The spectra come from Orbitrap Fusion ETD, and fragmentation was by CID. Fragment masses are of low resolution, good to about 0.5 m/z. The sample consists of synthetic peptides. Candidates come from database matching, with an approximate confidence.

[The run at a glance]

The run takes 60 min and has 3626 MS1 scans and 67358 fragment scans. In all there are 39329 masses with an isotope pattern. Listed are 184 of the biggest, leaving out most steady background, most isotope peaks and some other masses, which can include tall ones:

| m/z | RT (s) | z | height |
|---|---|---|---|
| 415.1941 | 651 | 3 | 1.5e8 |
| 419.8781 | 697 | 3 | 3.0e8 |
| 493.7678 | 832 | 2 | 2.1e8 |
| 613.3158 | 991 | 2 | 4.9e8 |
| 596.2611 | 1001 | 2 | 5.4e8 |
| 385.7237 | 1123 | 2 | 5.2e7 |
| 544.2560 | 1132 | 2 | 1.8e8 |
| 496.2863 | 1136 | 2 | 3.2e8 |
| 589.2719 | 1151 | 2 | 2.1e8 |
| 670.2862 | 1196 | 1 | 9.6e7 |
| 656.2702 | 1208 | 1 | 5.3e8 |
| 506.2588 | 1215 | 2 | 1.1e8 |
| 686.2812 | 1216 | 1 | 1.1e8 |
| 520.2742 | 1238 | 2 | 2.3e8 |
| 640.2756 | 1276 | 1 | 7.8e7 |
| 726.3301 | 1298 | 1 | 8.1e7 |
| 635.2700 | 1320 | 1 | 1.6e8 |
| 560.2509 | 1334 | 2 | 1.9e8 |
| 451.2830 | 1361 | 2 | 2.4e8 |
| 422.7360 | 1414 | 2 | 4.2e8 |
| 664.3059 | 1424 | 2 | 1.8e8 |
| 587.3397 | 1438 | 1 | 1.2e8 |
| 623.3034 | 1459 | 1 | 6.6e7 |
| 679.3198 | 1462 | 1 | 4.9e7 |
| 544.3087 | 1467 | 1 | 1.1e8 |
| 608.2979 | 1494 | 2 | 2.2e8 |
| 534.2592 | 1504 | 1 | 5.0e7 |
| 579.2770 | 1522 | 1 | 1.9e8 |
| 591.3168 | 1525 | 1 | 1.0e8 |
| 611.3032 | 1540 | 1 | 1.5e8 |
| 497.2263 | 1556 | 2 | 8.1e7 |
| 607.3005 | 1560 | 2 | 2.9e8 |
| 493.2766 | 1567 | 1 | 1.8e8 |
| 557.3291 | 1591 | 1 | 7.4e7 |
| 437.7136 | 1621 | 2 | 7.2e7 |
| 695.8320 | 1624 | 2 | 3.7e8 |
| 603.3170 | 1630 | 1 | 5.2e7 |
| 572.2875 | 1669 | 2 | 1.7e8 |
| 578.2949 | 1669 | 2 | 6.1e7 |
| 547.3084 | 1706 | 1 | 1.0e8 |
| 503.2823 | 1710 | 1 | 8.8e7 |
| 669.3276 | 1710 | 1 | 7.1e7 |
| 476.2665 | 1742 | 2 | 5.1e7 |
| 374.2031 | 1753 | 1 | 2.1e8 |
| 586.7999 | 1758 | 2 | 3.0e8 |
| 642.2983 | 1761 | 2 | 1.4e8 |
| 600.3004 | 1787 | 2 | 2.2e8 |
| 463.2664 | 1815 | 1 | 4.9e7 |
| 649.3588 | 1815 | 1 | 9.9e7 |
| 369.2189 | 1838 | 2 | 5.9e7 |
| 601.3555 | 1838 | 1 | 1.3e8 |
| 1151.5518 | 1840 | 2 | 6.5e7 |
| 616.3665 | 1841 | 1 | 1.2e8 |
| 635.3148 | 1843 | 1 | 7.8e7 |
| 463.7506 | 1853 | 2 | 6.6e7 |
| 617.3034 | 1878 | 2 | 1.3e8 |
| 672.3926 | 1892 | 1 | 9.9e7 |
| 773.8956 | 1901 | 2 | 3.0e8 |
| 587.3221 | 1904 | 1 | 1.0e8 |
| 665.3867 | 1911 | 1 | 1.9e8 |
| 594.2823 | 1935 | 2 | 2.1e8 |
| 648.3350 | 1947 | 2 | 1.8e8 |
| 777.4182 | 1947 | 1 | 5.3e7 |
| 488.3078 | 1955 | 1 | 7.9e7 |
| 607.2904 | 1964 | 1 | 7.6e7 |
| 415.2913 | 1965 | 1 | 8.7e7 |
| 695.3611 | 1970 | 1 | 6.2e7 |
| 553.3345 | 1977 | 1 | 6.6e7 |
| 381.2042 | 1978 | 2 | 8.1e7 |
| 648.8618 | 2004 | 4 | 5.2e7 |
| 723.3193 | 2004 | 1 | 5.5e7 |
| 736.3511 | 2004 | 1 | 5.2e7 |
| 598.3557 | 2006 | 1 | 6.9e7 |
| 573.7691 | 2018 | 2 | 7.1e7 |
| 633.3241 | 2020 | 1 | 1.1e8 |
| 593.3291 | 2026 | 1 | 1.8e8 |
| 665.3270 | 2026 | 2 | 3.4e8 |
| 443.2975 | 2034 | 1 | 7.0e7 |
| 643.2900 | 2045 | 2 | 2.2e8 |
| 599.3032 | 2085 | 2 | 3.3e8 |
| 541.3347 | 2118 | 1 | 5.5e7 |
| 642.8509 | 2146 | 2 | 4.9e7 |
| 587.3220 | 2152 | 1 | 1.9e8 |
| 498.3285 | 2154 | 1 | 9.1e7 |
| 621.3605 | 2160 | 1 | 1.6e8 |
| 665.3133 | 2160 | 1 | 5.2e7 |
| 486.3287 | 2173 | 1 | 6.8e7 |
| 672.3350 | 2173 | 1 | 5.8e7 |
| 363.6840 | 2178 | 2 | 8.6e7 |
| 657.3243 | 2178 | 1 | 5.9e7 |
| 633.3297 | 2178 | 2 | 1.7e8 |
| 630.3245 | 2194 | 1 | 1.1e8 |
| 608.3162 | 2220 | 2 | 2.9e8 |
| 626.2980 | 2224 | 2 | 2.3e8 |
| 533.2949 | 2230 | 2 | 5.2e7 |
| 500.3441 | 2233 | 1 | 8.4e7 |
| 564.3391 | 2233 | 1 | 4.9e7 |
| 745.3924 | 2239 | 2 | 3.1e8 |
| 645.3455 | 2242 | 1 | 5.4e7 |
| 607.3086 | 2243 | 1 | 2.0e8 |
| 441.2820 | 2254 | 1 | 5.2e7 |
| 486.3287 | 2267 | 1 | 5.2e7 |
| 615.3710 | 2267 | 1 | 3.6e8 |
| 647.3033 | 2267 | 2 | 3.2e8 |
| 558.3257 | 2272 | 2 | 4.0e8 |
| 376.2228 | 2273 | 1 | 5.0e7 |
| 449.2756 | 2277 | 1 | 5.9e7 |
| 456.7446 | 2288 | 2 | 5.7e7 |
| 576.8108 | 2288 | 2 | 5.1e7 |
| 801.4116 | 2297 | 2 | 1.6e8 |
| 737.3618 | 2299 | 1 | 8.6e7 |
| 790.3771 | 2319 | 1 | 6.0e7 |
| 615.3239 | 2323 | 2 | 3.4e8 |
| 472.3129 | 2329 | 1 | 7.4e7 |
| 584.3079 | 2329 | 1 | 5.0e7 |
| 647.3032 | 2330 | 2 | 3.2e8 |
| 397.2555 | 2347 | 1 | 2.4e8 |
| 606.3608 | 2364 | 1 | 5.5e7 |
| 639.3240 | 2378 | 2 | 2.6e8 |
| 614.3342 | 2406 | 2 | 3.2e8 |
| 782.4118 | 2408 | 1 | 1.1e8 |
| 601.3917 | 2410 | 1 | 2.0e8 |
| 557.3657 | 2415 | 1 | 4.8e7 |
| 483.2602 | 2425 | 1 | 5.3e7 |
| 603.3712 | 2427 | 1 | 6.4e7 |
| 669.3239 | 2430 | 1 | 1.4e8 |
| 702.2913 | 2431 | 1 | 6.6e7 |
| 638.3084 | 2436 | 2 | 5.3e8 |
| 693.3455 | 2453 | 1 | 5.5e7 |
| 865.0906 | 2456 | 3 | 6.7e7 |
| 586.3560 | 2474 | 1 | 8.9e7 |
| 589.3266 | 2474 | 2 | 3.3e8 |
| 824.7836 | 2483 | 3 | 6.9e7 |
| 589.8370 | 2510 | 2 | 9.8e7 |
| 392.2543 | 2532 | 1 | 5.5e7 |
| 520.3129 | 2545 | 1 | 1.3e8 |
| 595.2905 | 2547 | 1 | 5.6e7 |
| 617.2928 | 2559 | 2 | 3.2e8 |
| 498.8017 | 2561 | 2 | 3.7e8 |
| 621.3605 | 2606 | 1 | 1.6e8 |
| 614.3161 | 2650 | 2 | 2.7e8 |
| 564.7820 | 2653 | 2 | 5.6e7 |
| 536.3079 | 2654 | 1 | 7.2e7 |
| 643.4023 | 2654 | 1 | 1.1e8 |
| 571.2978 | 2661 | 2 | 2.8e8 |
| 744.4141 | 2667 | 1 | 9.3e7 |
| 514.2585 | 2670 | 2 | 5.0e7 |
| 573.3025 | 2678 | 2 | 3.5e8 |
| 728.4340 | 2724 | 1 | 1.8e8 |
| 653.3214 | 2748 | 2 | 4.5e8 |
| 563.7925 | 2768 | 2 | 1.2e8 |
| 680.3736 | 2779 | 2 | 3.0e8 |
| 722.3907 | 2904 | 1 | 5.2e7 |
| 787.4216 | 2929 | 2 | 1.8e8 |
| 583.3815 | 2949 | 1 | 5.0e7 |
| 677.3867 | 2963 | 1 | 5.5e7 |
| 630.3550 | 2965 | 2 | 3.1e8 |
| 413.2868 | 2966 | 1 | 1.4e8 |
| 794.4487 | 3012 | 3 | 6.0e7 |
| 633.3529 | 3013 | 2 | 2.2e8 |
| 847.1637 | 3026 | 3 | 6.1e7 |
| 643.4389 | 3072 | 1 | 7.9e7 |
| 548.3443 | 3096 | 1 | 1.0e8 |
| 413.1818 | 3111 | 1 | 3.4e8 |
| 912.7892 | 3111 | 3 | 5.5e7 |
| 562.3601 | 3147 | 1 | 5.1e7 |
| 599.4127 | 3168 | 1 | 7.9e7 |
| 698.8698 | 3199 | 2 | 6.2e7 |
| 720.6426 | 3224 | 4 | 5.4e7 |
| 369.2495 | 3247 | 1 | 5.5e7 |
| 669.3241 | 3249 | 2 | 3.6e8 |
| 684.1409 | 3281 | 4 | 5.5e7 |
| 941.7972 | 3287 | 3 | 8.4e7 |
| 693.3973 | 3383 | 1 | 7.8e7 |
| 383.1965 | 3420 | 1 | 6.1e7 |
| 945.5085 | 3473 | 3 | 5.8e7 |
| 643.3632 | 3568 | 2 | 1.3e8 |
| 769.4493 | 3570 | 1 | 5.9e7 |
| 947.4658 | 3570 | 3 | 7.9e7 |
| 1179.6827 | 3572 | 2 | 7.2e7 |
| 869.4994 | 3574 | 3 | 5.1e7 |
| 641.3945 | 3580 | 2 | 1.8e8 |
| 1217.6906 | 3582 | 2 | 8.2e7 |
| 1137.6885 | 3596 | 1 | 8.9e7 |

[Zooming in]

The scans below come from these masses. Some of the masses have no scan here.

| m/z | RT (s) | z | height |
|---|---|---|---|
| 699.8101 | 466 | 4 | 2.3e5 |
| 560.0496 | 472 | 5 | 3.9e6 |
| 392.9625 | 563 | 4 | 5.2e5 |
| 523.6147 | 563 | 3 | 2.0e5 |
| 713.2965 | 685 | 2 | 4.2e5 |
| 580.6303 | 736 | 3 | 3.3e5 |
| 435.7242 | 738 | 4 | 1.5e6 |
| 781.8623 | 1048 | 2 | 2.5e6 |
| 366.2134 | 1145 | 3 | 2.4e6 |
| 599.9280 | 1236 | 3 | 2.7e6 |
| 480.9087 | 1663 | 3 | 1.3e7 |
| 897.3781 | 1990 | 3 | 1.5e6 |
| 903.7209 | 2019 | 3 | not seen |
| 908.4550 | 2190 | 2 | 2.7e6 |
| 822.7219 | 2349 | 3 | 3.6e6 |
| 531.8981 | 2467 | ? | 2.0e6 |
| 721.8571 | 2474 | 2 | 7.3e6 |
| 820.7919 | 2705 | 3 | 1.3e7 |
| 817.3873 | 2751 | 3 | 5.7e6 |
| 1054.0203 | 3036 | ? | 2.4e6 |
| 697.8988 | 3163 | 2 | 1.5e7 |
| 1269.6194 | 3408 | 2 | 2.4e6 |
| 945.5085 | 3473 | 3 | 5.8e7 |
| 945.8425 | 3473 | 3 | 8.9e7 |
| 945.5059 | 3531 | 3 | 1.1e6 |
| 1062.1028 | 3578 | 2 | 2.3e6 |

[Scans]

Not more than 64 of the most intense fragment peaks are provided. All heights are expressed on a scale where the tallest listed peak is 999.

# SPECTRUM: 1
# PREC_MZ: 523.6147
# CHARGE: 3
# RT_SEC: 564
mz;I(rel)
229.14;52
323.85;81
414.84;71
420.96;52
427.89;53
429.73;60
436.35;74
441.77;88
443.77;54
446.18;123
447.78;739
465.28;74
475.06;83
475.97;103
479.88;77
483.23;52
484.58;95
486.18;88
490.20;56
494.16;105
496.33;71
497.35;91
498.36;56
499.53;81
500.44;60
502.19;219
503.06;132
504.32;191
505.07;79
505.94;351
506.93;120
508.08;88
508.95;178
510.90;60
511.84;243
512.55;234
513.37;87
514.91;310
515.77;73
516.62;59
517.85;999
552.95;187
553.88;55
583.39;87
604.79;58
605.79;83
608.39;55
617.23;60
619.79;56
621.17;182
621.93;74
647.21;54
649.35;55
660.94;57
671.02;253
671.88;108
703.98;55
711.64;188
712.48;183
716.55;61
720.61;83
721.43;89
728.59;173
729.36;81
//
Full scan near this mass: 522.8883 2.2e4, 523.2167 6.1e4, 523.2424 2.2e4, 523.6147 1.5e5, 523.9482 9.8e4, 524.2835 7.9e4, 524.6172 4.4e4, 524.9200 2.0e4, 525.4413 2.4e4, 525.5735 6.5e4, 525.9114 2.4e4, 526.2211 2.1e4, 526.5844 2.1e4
Marked peaks: b2 229.14 | b7 2+ 429.73 | y4 446.18 | y11 3+ 447.78 | b4 465.28 | y12 3+ 486.18 | b8 2+ 494.16 | p-H2O 3+ 517.85 | y9 2+ 552.95 | y5 583.39 | y11 2+ 671.02 | y12 2+ 728.59
Likeliest peptide: LDVHHQKQHLGEK
How sure: 99%

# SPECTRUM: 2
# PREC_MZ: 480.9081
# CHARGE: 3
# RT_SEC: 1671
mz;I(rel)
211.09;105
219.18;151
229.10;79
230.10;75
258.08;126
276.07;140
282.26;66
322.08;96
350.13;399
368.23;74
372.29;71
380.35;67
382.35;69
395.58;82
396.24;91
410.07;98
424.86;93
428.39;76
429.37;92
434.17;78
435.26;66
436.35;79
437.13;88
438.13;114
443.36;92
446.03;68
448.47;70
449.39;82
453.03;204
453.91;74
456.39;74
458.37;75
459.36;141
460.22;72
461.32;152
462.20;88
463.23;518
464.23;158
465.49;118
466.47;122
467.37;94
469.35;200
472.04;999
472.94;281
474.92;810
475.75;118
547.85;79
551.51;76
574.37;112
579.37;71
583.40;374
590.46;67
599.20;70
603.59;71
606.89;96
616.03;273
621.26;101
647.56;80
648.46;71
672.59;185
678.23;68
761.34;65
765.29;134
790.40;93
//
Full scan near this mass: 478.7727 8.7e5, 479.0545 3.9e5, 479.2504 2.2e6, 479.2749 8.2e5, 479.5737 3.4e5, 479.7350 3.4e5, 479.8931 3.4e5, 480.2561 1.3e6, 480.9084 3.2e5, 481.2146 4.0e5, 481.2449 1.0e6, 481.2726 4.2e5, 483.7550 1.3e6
Marked peaks: b2 211.09 | y2-H2O 258.08 | y2 276.07 | b8 2+ 382.35 | b11-H2O 2+ 574.37 | b11 2+ 583.40 | y11 2+ 616.03 | y12 2+ 672.59 | y5 678.23 | y6 765.29
Likeliest peptide: PLAGHSLSWTDEK
How sure: 99%

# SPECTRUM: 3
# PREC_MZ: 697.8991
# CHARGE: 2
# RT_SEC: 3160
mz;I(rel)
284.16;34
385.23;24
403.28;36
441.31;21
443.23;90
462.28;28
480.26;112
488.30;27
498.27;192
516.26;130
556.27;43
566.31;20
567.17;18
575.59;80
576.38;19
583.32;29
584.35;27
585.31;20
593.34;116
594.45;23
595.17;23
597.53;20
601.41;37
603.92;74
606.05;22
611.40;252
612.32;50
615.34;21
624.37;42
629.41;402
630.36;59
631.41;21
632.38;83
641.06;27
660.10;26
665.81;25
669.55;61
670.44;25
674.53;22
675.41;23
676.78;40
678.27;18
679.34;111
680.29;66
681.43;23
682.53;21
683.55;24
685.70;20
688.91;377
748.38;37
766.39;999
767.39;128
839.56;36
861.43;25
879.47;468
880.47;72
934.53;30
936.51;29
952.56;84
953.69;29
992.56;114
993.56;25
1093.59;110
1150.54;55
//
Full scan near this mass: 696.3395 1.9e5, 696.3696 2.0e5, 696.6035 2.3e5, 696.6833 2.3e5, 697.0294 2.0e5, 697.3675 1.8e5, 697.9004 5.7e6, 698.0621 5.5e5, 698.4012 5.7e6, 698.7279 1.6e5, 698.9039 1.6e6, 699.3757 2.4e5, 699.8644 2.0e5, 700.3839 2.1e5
Marked peaks: b3-H2O 284.16 | b4-H2O 385.23 | b4 403.28 | y4 443.23 | a5 488.30 | b5-H2O 498.27 | b5 516.26 | y5 556.27 | a6 601.41 | y11 2+ 603.92 | b6-H2O 611.40 | b6-H2O 13C 612.32 | b6 629.41 | b6 13C 630.36 | p-H2O 2+ 688.91 | y7-H2O 748.38 | y7 766.39 | y7 13C 767.39 | b8 839.56 | y8-H2O 861.43 | y8 879.47 | y8 13C 880.47 | b9-H2O 934.53 | b9 952.56 | b9 13C 953.69 | y9 992.56 | y9 13C 993.56 | y10 1093.59
Likeliest peptide: STLTLIPLLGTHE
How sure: 99%

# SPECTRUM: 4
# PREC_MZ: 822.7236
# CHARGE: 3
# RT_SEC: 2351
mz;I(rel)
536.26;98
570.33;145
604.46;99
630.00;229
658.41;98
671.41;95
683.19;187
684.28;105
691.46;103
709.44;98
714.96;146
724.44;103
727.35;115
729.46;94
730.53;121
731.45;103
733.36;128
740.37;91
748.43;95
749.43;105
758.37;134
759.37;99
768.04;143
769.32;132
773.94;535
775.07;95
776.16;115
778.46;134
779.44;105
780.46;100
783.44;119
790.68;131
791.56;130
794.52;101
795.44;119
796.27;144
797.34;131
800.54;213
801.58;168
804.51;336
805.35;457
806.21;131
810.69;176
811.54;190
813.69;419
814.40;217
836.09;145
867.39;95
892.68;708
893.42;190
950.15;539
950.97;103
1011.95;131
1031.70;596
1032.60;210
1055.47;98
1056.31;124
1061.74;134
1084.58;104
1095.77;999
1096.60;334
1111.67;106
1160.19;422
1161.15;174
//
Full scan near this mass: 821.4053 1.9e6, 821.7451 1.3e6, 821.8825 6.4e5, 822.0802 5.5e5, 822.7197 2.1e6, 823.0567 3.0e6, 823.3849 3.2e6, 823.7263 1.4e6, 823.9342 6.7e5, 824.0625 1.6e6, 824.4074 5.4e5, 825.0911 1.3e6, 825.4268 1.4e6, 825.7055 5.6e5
Marked peaks: b11 2+ 671.41 | y5 683.19 | y5 13C 684.28 | b12 2+ 714.96 | b6 727.35 | y13 2+ 748.43 | b20 3+ 773.94 | y6 796.27 | b14 2+ 800.54 | b15 2+ 836.09 | y7 867.39 | b16 2+ 892.68 | b17 2+ 950.15 | b18 2+ 1031.70 | b9 1084.58 | b19 2+ 1095.77 | b20 2+ 1160.19
Likeliest peptide: LHIDM(+15.99)TPFLKESGNALDYQEE
How sure: 99%

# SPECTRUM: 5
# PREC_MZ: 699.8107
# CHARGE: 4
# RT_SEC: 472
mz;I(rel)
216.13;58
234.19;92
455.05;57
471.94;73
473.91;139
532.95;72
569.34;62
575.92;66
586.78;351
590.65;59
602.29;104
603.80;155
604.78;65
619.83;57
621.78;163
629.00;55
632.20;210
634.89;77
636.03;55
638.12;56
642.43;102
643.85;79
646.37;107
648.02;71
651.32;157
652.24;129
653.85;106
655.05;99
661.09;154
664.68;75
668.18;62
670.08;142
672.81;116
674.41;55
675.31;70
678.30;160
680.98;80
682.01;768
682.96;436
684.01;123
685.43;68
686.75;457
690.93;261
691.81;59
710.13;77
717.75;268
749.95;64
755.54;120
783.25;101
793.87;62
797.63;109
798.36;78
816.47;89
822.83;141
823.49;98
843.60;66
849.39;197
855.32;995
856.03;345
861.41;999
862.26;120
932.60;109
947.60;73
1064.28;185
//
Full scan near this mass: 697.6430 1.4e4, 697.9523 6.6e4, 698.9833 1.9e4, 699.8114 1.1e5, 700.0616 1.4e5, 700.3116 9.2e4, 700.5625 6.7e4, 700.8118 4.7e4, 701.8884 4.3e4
Marked peaks: y2 234.19 | y5-H2O 569.34 | b11 2+ 602.29 | b12-H2O 2+ 643.85 | b18 3+ 661.09 | b6 670.08 | y20 3+ 755.54 | b21 3+ 783.25 | y14 2+ 797.63 | y7-H2O 798.36 | y7 816.47 | y22 3+ 822.83 | y15 2+ or b23 3+ 855.32 | y23 3+ 861.41 | y19 2+ 1064.28
Likeliest peptide: SQDSDHPPSHDTQPGEHQKTHTDSK
How sure: 99%

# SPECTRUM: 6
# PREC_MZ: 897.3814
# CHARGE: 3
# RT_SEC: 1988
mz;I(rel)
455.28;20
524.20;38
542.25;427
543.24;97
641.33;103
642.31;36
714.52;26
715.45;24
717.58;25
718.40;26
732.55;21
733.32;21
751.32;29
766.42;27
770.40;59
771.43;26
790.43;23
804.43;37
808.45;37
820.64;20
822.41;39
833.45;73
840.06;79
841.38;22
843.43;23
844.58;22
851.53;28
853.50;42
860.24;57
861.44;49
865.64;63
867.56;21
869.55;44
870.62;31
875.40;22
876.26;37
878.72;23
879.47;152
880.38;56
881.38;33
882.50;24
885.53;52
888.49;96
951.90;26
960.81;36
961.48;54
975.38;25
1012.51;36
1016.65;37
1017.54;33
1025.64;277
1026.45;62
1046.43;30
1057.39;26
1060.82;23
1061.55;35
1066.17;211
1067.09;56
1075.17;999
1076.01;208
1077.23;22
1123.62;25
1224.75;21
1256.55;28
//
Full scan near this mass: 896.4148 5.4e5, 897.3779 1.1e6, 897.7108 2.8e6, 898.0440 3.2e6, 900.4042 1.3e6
Marked peaks: y5 542.25 | y5 13C 543.24 | y6 641.33 | y6 13C 642.31 | y7 770.40 | y7 13C 771.43 | b8 860.24 | b9 975.38 | y9 1012.51 | b18 2+ 1025.64 | b10 1046.43 | b19-H2O 2+ 1066.17 | b19 2+ 1075.17 | y11 1256.55
Likeliest peptide: HSYSQDAADAC(+57.02)DIDEIEEVPTTSH
How sure: 90%

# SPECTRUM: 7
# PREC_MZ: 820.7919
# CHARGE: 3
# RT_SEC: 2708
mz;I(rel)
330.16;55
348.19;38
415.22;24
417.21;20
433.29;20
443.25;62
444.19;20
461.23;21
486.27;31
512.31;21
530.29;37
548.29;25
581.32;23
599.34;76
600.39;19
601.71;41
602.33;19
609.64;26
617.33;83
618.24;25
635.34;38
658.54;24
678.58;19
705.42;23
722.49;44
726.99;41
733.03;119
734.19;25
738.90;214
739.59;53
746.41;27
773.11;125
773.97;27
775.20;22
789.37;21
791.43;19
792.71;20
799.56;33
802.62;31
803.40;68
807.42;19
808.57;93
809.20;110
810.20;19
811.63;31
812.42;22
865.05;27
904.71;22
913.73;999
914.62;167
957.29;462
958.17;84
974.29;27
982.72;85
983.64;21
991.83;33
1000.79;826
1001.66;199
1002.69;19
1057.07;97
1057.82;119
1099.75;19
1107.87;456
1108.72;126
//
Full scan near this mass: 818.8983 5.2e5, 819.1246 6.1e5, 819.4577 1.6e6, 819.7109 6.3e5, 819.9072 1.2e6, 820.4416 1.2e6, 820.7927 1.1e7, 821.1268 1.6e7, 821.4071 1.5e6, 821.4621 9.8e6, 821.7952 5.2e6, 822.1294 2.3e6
Marked peaks: b3-H2O 330.16 | b3 348.19 | b4-H2O 443.25 | b4-H2O 13C 444.19 | b4 461.23 | b5-H2O 530.29 | b5 548.29 | b6-H2O 617.33 | b6-H2O 13C 618.24 | b6 635.34 | y13 2+ 658.54 | y14 2+ 722.49 | y22 3+ 738.90 | y15 2+ 773.11 | y8 807.42 | y16 2+ 808.57 | y17 2+ 865.05 | y18 2+ 913.73 | y19 2+ 957.29 | y20 2+ 1000.79 | y21 2+ 1057.07 | y22 2+ 1107.87
Likeliest peptide: FVTISSPLATQIPQAVGAAYAAKR
How sure: 99%

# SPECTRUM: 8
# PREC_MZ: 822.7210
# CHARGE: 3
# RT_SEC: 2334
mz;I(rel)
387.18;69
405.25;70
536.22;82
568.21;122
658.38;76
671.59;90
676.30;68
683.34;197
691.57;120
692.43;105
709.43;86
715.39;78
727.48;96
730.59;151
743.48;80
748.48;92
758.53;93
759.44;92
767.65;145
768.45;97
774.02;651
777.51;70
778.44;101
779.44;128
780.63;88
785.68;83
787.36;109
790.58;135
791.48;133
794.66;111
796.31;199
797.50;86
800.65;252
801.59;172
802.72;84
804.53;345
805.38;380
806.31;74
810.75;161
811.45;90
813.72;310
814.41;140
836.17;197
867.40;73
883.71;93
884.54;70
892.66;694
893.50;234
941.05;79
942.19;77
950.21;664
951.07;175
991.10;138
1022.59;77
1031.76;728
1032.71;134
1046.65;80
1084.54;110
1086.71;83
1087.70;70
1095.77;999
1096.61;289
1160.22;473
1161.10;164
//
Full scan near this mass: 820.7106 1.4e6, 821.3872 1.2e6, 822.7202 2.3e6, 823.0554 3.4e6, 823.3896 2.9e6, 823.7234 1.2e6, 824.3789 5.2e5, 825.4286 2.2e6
The same precursor as scan 4 and at about the same time. Shared peaks include scan 4's b18 2+, b19 2+, b20 2+, b20 3+, y5, y6, y7 and y13 2+.
Marked peaks: y3-H2O 387.18 | y3 405.25 | y4 568.21 | b11 2+ 671.59 | y5 683.34 | b6-H2O 709.43 | b6 727.48 | b13 2+ 743.48 | y13 2+ 748.48 | b20 3+ 774.02 | y6 796.31 | y6 13C 797.50 | b14 2+ 800.65 | b15 2+ 836.17 | y7 867.40 | b16 2+ 892.66 | b17-H2O 2+ 941.05 | b17 2+ 950.21 | b18-H2O 2+ 1022.59 | b18 2+ 1031.76 | b9 1084.54 | b19-H2O 2+ 1086.71 | b19 2+ 1095.77 | b20 2+ 1160.22
Likeliest peptide: LHIDM(+15.99)TPFLKESGNALDYQEE
How sure: 99%

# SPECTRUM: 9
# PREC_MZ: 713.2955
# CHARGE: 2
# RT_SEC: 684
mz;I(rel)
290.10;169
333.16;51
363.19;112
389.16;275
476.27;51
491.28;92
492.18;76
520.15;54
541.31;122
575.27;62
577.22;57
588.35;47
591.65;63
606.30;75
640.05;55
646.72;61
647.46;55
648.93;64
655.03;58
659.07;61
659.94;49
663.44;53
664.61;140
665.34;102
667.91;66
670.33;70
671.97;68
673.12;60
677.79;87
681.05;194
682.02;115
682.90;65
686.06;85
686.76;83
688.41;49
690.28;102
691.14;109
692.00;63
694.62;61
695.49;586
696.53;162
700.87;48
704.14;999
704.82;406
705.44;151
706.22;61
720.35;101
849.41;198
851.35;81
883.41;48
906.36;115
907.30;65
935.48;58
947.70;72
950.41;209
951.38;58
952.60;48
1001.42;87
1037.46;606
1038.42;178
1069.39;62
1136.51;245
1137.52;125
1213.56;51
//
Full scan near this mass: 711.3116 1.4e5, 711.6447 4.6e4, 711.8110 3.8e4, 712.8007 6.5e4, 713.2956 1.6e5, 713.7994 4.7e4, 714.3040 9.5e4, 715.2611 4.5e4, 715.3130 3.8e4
Marked peaks: b2 290.10 | y3 363.19 | b3 389.16 | b4 476.27 | y4 491.28 | b5 577.22 | y5-H2O 588.35 | y5 606.30 | b6-H2O 688.41 | p-H2O 2+ 704.14 | y6 720.35 | y7 849.41 | b8 935.48 | y8 950.41 | y8 13C 951.38 | y9 1037.46 | y9 13C 1038.42 | y10 1136.51 | y10 13C 1137.52
Likeliest peptide: C(+57.02)EVSTENDQSTR
How sure: 90%

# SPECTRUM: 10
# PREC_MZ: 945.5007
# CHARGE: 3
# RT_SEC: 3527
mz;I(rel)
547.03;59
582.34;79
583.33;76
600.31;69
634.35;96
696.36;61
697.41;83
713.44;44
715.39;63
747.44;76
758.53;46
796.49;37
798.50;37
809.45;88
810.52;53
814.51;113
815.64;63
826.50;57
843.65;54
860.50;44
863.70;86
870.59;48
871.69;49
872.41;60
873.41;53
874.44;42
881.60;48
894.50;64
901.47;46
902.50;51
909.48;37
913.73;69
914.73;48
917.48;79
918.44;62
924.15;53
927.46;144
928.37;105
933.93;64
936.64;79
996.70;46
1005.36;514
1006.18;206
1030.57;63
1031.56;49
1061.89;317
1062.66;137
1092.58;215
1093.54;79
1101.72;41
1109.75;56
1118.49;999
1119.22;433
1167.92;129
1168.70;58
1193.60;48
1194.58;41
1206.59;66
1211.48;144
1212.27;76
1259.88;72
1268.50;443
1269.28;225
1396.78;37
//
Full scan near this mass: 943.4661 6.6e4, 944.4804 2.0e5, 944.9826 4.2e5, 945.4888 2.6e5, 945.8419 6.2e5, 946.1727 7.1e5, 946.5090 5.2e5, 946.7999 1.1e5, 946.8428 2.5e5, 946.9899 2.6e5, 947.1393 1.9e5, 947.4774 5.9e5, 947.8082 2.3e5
Marked peaks: b5-H2O 582.34 | b5 600.31 | y6 634.35 | b6-NH3 696.36 | b6 713.44 | y7 747.44 | b13 2+ 758.53 | b7-NH3 809.45 | b7-NH3 13C 810.52 | b7 826.50 | y15 2+ 843.65 | y8 894.50 | y18 2+ 1005.36 | y19 2+ 1061.89 | y10 1092.58 | y10 13C 1093.54 | y20 2+ 1118.49 | y21 2+ 1167.92 | y11 1206.59 | y22 2+ 1211.48 | y23 2+ 1268.50
Likeliest peptide: WLNSVLLPLLHNDLNPTFLPESSSK
How sure: 90%

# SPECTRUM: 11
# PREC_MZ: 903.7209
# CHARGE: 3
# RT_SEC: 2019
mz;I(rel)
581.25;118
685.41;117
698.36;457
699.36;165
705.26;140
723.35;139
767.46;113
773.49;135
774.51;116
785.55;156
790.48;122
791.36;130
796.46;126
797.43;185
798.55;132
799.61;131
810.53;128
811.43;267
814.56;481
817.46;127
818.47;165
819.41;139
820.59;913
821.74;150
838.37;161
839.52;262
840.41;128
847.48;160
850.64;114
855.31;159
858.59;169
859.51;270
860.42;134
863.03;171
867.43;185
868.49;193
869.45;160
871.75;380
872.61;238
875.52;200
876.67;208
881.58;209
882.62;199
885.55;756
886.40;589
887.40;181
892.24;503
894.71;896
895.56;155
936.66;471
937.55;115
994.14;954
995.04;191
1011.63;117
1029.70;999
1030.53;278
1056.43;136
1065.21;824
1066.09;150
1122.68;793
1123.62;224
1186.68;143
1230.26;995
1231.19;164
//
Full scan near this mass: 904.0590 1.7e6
Marked peaks: b5 581.25 | y6 698.36 | y6 13C 699.36 | b7-H2O 705.26 | b7 723.35 | y7 797.43 | y22 3+ or y14 2+ 820.59 | b8 838.37 | b16 2+ or b9-NH3 892.24 | y16 2+ 936.66 | y17 2+ 994.14 | y18 2+ 1029.70 | y19 2+ 1065.21 | y20 2+ 1122.68 | y21 2+ 1186.68 | y22 2+ 1230.26
Likeliest peptide: SYSQDAADAC(+57.02)DIDEIEEVPTTSHR
How sure: 90%

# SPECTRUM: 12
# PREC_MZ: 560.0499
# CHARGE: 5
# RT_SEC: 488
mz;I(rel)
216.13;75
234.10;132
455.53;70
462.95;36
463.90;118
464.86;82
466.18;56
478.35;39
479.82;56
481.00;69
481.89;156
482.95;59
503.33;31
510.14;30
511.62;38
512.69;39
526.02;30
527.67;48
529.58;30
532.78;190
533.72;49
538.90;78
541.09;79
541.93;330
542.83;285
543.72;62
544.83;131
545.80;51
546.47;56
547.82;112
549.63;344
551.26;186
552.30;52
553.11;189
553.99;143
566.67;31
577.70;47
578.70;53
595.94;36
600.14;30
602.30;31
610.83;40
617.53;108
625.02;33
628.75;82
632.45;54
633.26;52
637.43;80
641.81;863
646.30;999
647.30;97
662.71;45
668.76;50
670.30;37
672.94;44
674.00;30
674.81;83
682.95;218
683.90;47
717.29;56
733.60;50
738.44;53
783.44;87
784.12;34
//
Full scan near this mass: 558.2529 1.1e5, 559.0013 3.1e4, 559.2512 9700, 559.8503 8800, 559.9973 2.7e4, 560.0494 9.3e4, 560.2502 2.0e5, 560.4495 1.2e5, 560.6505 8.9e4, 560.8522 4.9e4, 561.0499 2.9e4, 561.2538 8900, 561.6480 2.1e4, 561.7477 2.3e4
Marked peaks: y2 234.10 | b10 2+ 544.83 | y12 2+ 682.95
Likeliest peptide: SQDSDHPPSHDTQPGEHQKTHTDSK
How sure: 90%

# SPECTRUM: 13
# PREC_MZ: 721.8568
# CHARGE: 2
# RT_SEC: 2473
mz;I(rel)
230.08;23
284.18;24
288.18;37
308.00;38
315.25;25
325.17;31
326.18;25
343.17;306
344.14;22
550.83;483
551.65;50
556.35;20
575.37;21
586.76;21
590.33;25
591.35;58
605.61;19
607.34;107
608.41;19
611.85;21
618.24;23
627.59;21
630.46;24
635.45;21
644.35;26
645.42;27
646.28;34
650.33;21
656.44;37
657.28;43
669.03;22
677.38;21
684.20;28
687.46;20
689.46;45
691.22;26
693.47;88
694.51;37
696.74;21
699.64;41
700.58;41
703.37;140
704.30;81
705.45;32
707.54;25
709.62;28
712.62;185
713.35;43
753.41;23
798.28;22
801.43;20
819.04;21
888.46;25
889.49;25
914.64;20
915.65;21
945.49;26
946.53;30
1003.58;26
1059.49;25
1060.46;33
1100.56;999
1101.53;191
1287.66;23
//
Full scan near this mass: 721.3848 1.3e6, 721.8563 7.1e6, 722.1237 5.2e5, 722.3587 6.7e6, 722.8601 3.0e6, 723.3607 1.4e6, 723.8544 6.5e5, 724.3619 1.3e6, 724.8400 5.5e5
Marked peaks: b2 230.08 | a3 315.25 | b3-H2O 325.17 | b3 343.17 | y10 2+ 550.83 | y11 2+ 607.34 | y5 645.42 | p-H2O 2+ 712.62 | b8 798.28 | y8 946.53 | y9 1003.58 | y10 1100.56 | y10 13C 1101.53 | b12 1287.66
Likeliest peptide: NDIPGPGFYNVIH
How sure: 99%

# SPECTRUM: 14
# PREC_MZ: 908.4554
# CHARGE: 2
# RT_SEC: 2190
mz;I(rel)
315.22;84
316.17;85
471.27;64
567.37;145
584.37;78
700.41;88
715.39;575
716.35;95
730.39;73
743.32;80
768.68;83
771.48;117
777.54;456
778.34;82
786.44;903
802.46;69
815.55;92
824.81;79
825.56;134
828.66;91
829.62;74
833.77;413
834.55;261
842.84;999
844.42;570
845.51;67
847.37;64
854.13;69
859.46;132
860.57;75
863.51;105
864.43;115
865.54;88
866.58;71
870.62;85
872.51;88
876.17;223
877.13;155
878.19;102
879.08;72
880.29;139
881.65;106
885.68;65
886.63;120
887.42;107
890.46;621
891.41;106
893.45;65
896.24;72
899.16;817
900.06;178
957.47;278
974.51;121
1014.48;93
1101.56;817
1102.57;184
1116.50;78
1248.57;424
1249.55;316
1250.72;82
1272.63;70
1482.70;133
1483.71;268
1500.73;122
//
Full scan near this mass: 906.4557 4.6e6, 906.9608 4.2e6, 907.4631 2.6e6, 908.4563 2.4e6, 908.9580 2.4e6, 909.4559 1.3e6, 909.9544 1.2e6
Marked peaks: b7 700.41 | y6 715.39 | y6 13C 716.35 | a8 743.32 | b8 771.48 | b16 2+ 786.44 | y7 802.46 | b17 2+ 842.84 | y8 859.46 | y8 13C 860.57 | y17 2+ 880.29 | p-H2O 2+ 899.16 | b10 957.47 | y9 974.51 | b11 1014.48 | b12 1101.56 | b12 13C 1102.57 | y11 1116.50 | y12 1272.63
Likeliest peptide: GSQLSARAADGSPC(+57.02)NVLL
How sure: 99%

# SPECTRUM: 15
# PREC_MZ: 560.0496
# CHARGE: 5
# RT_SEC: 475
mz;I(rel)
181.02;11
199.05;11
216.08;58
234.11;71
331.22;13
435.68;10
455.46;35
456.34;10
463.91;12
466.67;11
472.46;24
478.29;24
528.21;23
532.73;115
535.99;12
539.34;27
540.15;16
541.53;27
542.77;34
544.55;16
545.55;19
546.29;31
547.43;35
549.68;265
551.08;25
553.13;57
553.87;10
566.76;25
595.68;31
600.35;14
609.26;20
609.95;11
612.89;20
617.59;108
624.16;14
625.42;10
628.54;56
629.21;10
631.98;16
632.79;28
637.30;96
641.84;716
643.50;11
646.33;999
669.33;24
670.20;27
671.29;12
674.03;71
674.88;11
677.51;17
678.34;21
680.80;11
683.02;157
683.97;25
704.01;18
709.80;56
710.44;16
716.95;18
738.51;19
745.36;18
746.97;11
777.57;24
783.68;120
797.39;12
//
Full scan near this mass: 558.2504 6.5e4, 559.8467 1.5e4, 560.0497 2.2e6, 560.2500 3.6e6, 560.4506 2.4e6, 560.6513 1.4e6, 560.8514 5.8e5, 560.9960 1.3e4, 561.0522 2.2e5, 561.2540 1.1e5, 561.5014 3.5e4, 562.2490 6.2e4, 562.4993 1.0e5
Marked peaks: y2 234.11 | y12 2+ 683.02
Likeliest peptide: SQDSDHPPSHDTQPGEHQKTHTDSK
How sure: 99%

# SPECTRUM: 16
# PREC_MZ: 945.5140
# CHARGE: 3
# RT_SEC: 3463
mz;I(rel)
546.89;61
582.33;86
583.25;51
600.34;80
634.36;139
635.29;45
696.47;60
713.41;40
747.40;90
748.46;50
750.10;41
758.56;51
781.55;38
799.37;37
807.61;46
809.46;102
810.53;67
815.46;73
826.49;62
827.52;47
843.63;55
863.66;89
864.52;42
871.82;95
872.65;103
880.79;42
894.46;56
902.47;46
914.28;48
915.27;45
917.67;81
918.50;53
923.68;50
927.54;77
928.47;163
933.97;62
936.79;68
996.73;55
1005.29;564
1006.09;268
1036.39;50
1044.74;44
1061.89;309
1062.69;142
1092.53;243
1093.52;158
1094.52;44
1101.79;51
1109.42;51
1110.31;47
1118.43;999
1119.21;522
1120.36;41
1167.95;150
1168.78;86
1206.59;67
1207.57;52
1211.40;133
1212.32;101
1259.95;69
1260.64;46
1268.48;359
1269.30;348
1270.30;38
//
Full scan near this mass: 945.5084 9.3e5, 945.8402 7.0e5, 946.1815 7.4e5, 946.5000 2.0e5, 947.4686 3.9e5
Same precursor as scan 10. Shared peaks include that scan's y11, y15 2+, y18 2+, y19 2+, y20 2+, y21 2+, y22 2+ and y23 2+.
Marked peaks: b5-H2O 582.33 | b5 600.34 | y6 634.36 | y6 13C 635.29 | b6 713.41 | y7 747.40 | y7 13C 748.46 | b13 2+ 758.56 | b7-NH3 809.46 | b7-NH3 13C 810.53 | b7 826.49 | y15 2+ 843.63 | b15 2+ 871.82 | y8 894.46 | b8 923.68 | y18 2+ 1005.29 | b18 2+ 1044.74 | y19 2+ 1061.89 | y10 1092.53 | y10 13C 1093.52 | y20 2+ 1118.43 | y21 2+ 1167.95 | y11 1206.59 | y11 13C 1207.57 | y22 2+ 1211.40 | y23 2+ 1268.48
Likeliest peptide: WLNSVLLPLLHNDLNPTFLPESSSK
How sure: 90%

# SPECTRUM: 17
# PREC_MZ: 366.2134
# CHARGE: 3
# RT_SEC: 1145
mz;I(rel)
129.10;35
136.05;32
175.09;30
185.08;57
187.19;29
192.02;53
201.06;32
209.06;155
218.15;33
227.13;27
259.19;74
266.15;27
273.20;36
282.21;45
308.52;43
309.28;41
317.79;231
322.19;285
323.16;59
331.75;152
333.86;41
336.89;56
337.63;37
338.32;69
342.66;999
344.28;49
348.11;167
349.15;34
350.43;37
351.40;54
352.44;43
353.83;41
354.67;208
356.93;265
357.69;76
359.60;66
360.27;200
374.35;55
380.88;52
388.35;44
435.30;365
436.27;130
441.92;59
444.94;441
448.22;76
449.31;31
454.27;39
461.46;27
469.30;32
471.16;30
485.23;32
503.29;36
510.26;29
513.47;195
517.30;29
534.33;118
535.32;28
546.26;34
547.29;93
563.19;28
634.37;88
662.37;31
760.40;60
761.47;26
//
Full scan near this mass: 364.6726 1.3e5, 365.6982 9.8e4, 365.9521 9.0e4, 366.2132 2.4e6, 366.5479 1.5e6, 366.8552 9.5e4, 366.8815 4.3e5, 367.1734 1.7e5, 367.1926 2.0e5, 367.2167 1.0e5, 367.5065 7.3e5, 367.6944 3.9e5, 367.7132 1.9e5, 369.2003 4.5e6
Marked peaks: y1 175.09 | b2 209.06 | y2 322.19 | b6 2+ 331.75 | y8 3+ 342.66 | p-H2O 3+ 360.27 | y3 435.30 | y3 13C 436.27 | y7 2+ 444.94 | y8 2+ 513.47 | y4 534.33 | y4 13C 535.32 | b5 563.19 | a6 634.37 | b6 662.37 | y6 760.40 | y6 13C 761.47
Likeliest peptide: AHKPEVIFR
How sure: 99%

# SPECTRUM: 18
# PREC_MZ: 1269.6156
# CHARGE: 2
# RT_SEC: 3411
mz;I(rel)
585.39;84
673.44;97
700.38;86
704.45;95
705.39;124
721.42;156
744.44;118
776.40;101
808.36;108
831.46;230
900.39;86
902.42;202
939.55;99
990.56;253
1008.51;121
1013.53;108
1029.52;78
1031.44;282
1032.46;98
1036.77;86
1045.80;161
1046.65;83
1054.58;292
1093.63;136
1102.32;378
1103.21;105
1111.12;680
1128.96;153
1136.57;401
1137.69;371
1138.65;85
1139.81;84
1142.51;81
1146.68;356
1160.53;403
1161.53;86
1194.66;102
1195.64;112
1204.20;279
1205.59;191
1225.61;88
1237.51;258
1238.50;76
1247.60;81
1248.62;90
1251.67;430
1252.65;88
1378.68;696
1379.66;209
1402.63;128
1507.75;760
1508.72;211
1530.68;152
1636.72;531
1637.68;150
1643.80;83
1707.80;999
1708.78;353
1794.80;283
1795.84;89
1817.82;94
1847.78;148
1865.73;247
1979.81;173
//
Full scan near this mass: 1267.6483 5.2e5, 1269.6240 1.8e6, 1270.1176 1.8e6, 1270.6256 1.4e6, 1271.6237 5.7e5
Marked peaks: y6 673.44 | b6-NH3 704.45 | b6 721.42 | y7 744.44 | b7 808.36 | y8 831.46 | y9 902.42 | b9-H2O or b18 2+ 990.56 | b9 1008.51 | y10-H2O 1013.53 | y10 1031.44 | y10 13C 1032.46 | b19 2+ 1054.58 | b20 2+ 1111.12 | b10 1136.57 | y11-H2O 1142.51 | b21 2+ 1146.68 | y11 1160.53 | y11 13C 1161.53 | b22 2+ 1204.20 | b11-H2O 1247.60 | b11-NH3 1248.62 | b12 1378.68 | b12 13C 1379.66 | y13 1402.63 | b13 1507.75 | b13 13C 1508.72 | y14 1530.68 | b14 1636.72 | b14 13C 1637.68 | y15 1643.80 | b15 1707.80 | b15 13C 1708.78 | b16 1794.80 | b16 13C 1795.84 | y17 1817.82 | b17-H2O 1847.78 | b17 1865.73 | b18 1979.81
Likeliest peptide: DVQHLQSSLQELEEASANQIADL
How sure: 99%

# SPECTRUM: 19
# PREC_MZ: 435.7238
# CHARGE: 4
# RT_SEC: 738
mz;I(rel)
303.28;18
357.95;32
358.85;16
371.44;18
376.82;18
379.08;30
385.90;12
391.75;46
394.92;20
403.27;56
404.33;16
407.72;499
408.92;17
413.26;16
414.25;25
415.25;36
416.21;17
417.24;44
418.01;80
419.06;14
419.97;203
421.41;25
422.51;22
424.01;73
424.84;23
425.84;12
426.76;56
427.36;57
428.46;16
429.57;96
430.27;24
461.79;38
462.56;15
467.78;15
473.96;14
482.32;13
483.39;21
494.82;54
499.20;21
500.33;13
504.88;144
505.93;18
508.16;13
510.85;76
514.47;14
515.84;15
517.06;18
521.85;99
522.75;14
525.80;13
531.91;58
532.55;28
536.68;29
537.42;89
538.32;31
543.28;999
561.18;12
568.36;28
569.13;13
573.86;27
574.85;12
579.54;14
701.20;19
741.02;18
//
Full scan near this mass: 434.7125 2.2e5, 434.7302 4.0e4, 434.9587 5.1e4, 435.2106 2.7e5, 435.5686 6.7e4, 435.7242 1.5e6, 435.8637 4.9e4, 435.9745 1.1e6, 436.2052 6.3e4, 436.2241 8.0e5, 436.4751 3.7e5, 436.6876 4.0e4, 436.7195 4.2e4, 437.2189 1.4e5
Marked peaks: y7 2+ 394.92 | b7 2+ 419.97 | y9 2+ 494.82 | y14-NH3 3+ or y14-H2O 3+ 537.42 | y14 3+ 543.28
Likeliest peptide: LPEQHM(+15.99)SLAQQKADK
How sure: 99%

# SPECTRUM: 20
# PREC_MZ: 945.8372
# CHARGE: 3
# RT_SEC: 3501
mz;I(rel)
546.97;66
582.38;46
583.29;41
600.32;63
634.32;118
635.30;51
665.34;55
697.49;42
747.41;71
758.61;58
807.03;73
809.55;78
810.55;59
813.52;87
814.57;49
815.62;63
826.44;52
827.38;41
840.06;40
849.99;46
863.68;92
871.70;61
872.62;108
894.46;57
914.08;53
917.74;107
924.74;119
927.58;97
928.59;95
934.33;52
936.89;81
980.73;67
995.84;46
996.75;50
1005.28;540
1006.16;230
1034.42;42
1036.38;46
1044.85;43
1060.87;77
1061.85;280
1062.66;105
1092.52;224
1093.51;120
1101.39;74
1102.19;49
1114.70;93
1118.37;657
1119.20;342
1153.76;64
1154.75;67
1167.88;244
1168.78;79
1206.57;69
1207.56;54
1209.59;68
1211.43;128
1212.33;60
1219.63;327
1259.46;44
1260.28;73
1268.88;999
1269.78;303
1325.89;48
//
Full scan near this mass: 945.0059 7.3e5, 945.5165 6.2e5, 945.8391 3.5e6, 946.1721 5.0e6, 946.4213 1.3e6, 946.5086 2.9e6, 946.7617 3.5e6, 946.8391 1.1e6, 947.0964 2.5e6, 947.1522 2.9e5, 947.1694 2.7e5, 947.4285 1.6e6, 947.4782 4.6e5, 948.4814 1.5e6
Marked peaks: b5-H2O 582.38 | b5 600.32 | y6 634.32 | y6 13C 635.30 | y7 747.41 | b14 2+ 815.62 | b7 826.44 | b15-H2O 2+ 863.68 | b15 2+ 872.62 | y8 894.46 | y18 2+ 1005.28 | y19 2+ 1061.85 | y10 1092.52 | y10 13C 1093.51 | y20 2+ 1118.37 | y21 2+ 1167.88 | y11 1206.57 | y11 13C 1207.56 | y22 2+ 1211.43 | y23 2+ 1268.88
Likeliest peptide: WLNSVLLPLLHN(+0.98)DLNPTFLPESSSK
How sure: 45%
Runners-up: WLNSVLLPLLHNDLN(+0.98)PTFLPESSSK (40%)
These differ only in where the modification sits.

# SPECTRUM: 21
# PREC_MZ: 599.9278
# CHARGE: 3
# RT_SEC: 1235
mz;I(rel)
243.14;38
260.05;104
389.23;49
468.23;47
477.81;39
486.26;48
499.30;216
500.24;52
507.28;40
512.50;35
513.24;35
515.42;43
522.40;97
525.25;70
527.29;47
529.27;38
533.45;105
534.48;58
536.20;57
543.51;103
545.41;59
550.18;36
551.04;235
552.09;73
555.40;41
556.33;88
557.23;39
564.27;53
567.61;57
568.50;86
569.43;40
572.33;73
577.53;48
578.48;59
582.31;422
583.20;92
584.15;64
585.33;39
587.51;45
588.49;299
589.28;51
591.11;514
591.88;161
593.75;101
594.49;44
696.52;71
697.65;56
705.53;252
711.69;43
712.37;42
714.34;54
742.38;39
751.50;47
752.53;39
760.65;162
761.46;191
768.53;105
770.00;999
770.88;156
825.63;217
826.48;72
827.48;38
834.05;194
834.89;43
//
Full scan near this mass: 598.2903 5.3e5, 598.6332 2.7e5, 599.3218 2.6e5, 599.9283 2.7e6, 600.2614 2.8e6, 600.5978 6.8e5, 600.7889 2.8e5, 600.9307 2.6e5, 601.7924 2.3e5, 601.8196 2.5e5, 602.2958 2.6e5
Marked peaks: b2 260.05 | b3 389.23 | y4 513.24 | y9 2+ 533.45 | b14 3+ 551.04 | y14 3+ 556.33 | y12 2+ 705.53 | y6 714.34 | b13 2+ 768.53 | y13 2+ 770.00 | y14 2+ 834.05
Likeliest peptide: MQESQETHISNHLDE
How sure: 99%

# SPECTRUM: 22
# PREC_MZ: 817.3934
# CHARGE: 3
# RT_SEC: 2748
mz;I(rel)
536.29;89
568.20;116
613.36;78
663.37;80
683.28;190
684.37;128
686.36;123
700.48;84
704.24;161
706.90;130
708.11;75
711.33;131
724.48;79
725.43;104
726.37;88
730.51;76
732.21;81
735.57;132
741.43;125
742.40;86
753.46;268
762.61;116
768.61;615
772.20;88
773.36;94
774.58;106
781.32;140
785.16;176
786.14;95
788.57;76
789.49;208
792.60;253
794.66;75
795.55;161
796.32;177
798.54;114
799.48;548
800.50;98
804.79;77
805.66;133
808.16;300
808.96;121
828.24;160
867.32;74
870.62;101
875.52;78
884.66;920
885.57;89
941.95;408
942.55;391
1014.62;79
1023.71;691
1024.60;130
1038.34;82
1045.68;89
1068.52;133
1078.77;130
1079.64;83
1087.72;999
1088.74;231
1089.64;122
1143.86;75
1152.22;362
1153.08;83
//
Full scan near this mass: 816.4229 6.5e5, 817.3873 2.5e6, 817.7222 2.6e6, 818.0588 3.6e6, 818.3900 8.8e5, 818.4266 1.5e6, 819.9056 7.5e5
Against scan 8, this peptide measures about 15.98 Da lighter. The peaks in common include that scan's y4, y5, y6 and y7. Shifted by that mass, divided by the ion's charge: scan 8's b6 to 711.33, b9 to 1068.52, b11 2+ to 663.37, b13 2+ to 735.57, b14 2+ to 792.60.
Marked peaks: y4 568.20 | b11 2+ 663.37 | y5 683.28 | b12 2+ 706.90 | b6 711.33 | b13 2+ 735.57 | b20 3+ 768.61 | b14 2+ 792.60 | y6 796.32 | y7 867.32 | y15 2+ 870.62 | b16-H2O 2+ 875.52 | b16 2+ 884.66 | b17 2+ 941.95 | b18-H2O 2+ 1014.62 | b18 2+ 1023.71 | y9 1038.34 | b9 1068.52 | b19 2+ 1087.72 | b20 2+ 1152.22
Likeliest peptide: LHIDMTPFLKESGNALDYQEE
How sure: 99%

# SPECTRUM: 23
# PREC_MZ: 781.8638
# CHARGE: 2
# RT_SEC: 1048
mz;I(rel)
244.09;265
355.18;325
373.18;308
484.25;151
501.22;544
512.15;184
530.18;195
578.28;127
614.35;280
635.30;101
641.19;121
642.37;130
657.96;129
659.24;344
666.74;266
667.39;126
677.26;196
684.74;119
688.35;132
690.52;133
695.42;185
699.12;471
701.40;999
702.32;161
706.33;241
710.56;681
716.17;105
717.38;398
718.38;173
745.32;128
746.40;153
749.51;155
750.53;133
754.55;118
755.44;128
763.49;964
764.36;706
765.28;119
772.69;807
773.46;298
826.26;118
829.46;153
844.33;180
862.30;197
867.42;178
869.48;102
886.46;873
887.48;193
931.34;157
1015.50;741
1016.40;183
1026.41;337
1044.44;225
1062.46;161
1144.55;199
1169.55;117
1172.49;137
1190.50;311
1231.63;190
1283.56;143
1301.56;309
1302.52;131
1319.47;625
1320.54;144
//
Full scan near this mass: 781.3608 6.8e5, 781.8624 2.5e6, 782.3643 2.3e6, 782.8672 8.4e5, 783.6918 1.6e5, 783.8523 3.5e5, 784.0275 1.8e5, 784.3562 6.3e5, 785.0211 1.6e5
Marked peaks: y2 244.09 | y3-H2O 355.18 | y3 373.18 | y4-NH3 484.25 | y4 501.22 | b5-H2O 530.18 | y5 614.35 | b6-H2O 659.24 | y12 2+ 666.74 | b6 677.26 | y6 701.40 | y6 13C 702.32 | b7-H2O 716.17 | y13 2+ 717.38 | p-H2O 2+ 772.69 | y7 829.46 | b8-H2O 844.33 | b8 862.30 | y8 886.46 | y8 13C 887.48 | b9-H2O 931.34 | y9 1015.50 | y9 13C 1016.40 | b10-H2O 1044.44 | b10 1062.46 | y10 1144.55 | b11-H2O 1172.49 | b11 1190.50 | y11 1231.63 | b12-H2O 1301.56 | b12 1319.47 | b12 13C 1320.54
Likeliest peptide: ETTSEEGQSIQEPK
How sure: 99%

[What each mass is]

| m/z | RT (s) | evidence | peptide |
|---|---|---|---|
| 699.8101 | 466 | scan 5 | SQDSDHPPSHDTQPGEHQKTHTDSK |
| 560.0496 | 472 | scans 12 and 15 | SQDSDHPPSHDTQPGEHQKTHTDSK |
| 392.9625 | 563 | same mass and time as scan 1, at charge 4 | LDVHHQKQHLGEK |
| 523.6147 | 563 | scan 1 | LDVHHQKQHLGEK |
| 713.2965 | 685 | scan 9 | C(+57.02)EVSTENDQSTR |
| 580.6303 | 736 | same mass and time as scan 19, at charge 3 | LPEQHM(+15.99)SLAQQKADK |
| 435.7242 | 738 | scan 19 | LPEQHM(+15.99)SLAQQKADK |
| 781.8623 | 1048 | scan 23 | ETTSEEGQSIQEPK |
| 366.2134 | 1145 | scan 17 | AHKPEVIFR |
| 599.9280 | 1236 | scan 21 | MQESQETHISNHLDE |
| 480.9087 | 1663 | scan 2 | PLAGHSLSWTDEK |
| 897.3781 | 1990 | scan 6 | HSYSQDAADAC(+57.02)DIDEIEEVPTTSH |
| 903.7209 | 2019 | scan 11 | SYSQDAADAC(+57.02)DIDEIEEVPTTSHR |
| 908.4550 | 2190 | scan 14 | GSQLSARAADGSPC(+57.02)NVLL |
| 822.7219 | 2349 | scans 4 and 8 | LHIDM(+15.99)TPFLKESGNALDYQEE |
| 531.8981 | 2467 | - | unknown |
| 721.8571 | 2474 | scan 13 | NDIPGPGFYNVIH |
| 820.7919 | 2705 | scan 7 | FVTISSPLATQIPQAVGAAYAAKR |
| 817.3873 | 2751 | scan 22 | LHIDMTPFLKESGNALDYQEE |
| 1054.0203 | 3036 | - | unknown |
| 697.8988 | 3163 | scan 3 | STLTLIPLLGTHE |
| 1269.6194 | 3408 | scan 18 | DVQHLQSSLQELEEASANQIADL |
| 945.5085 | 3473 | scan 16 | WLNSVLLPLLHNDLNPTFLPESSSK |
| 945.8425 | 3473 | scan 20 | WLNSVLLPLLHN(+0.98)DLNPTFLPESSSK (site uncertain) |
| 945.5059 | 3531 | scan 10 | WLNSVLLPLLHNDLNPTFLPESSSK |
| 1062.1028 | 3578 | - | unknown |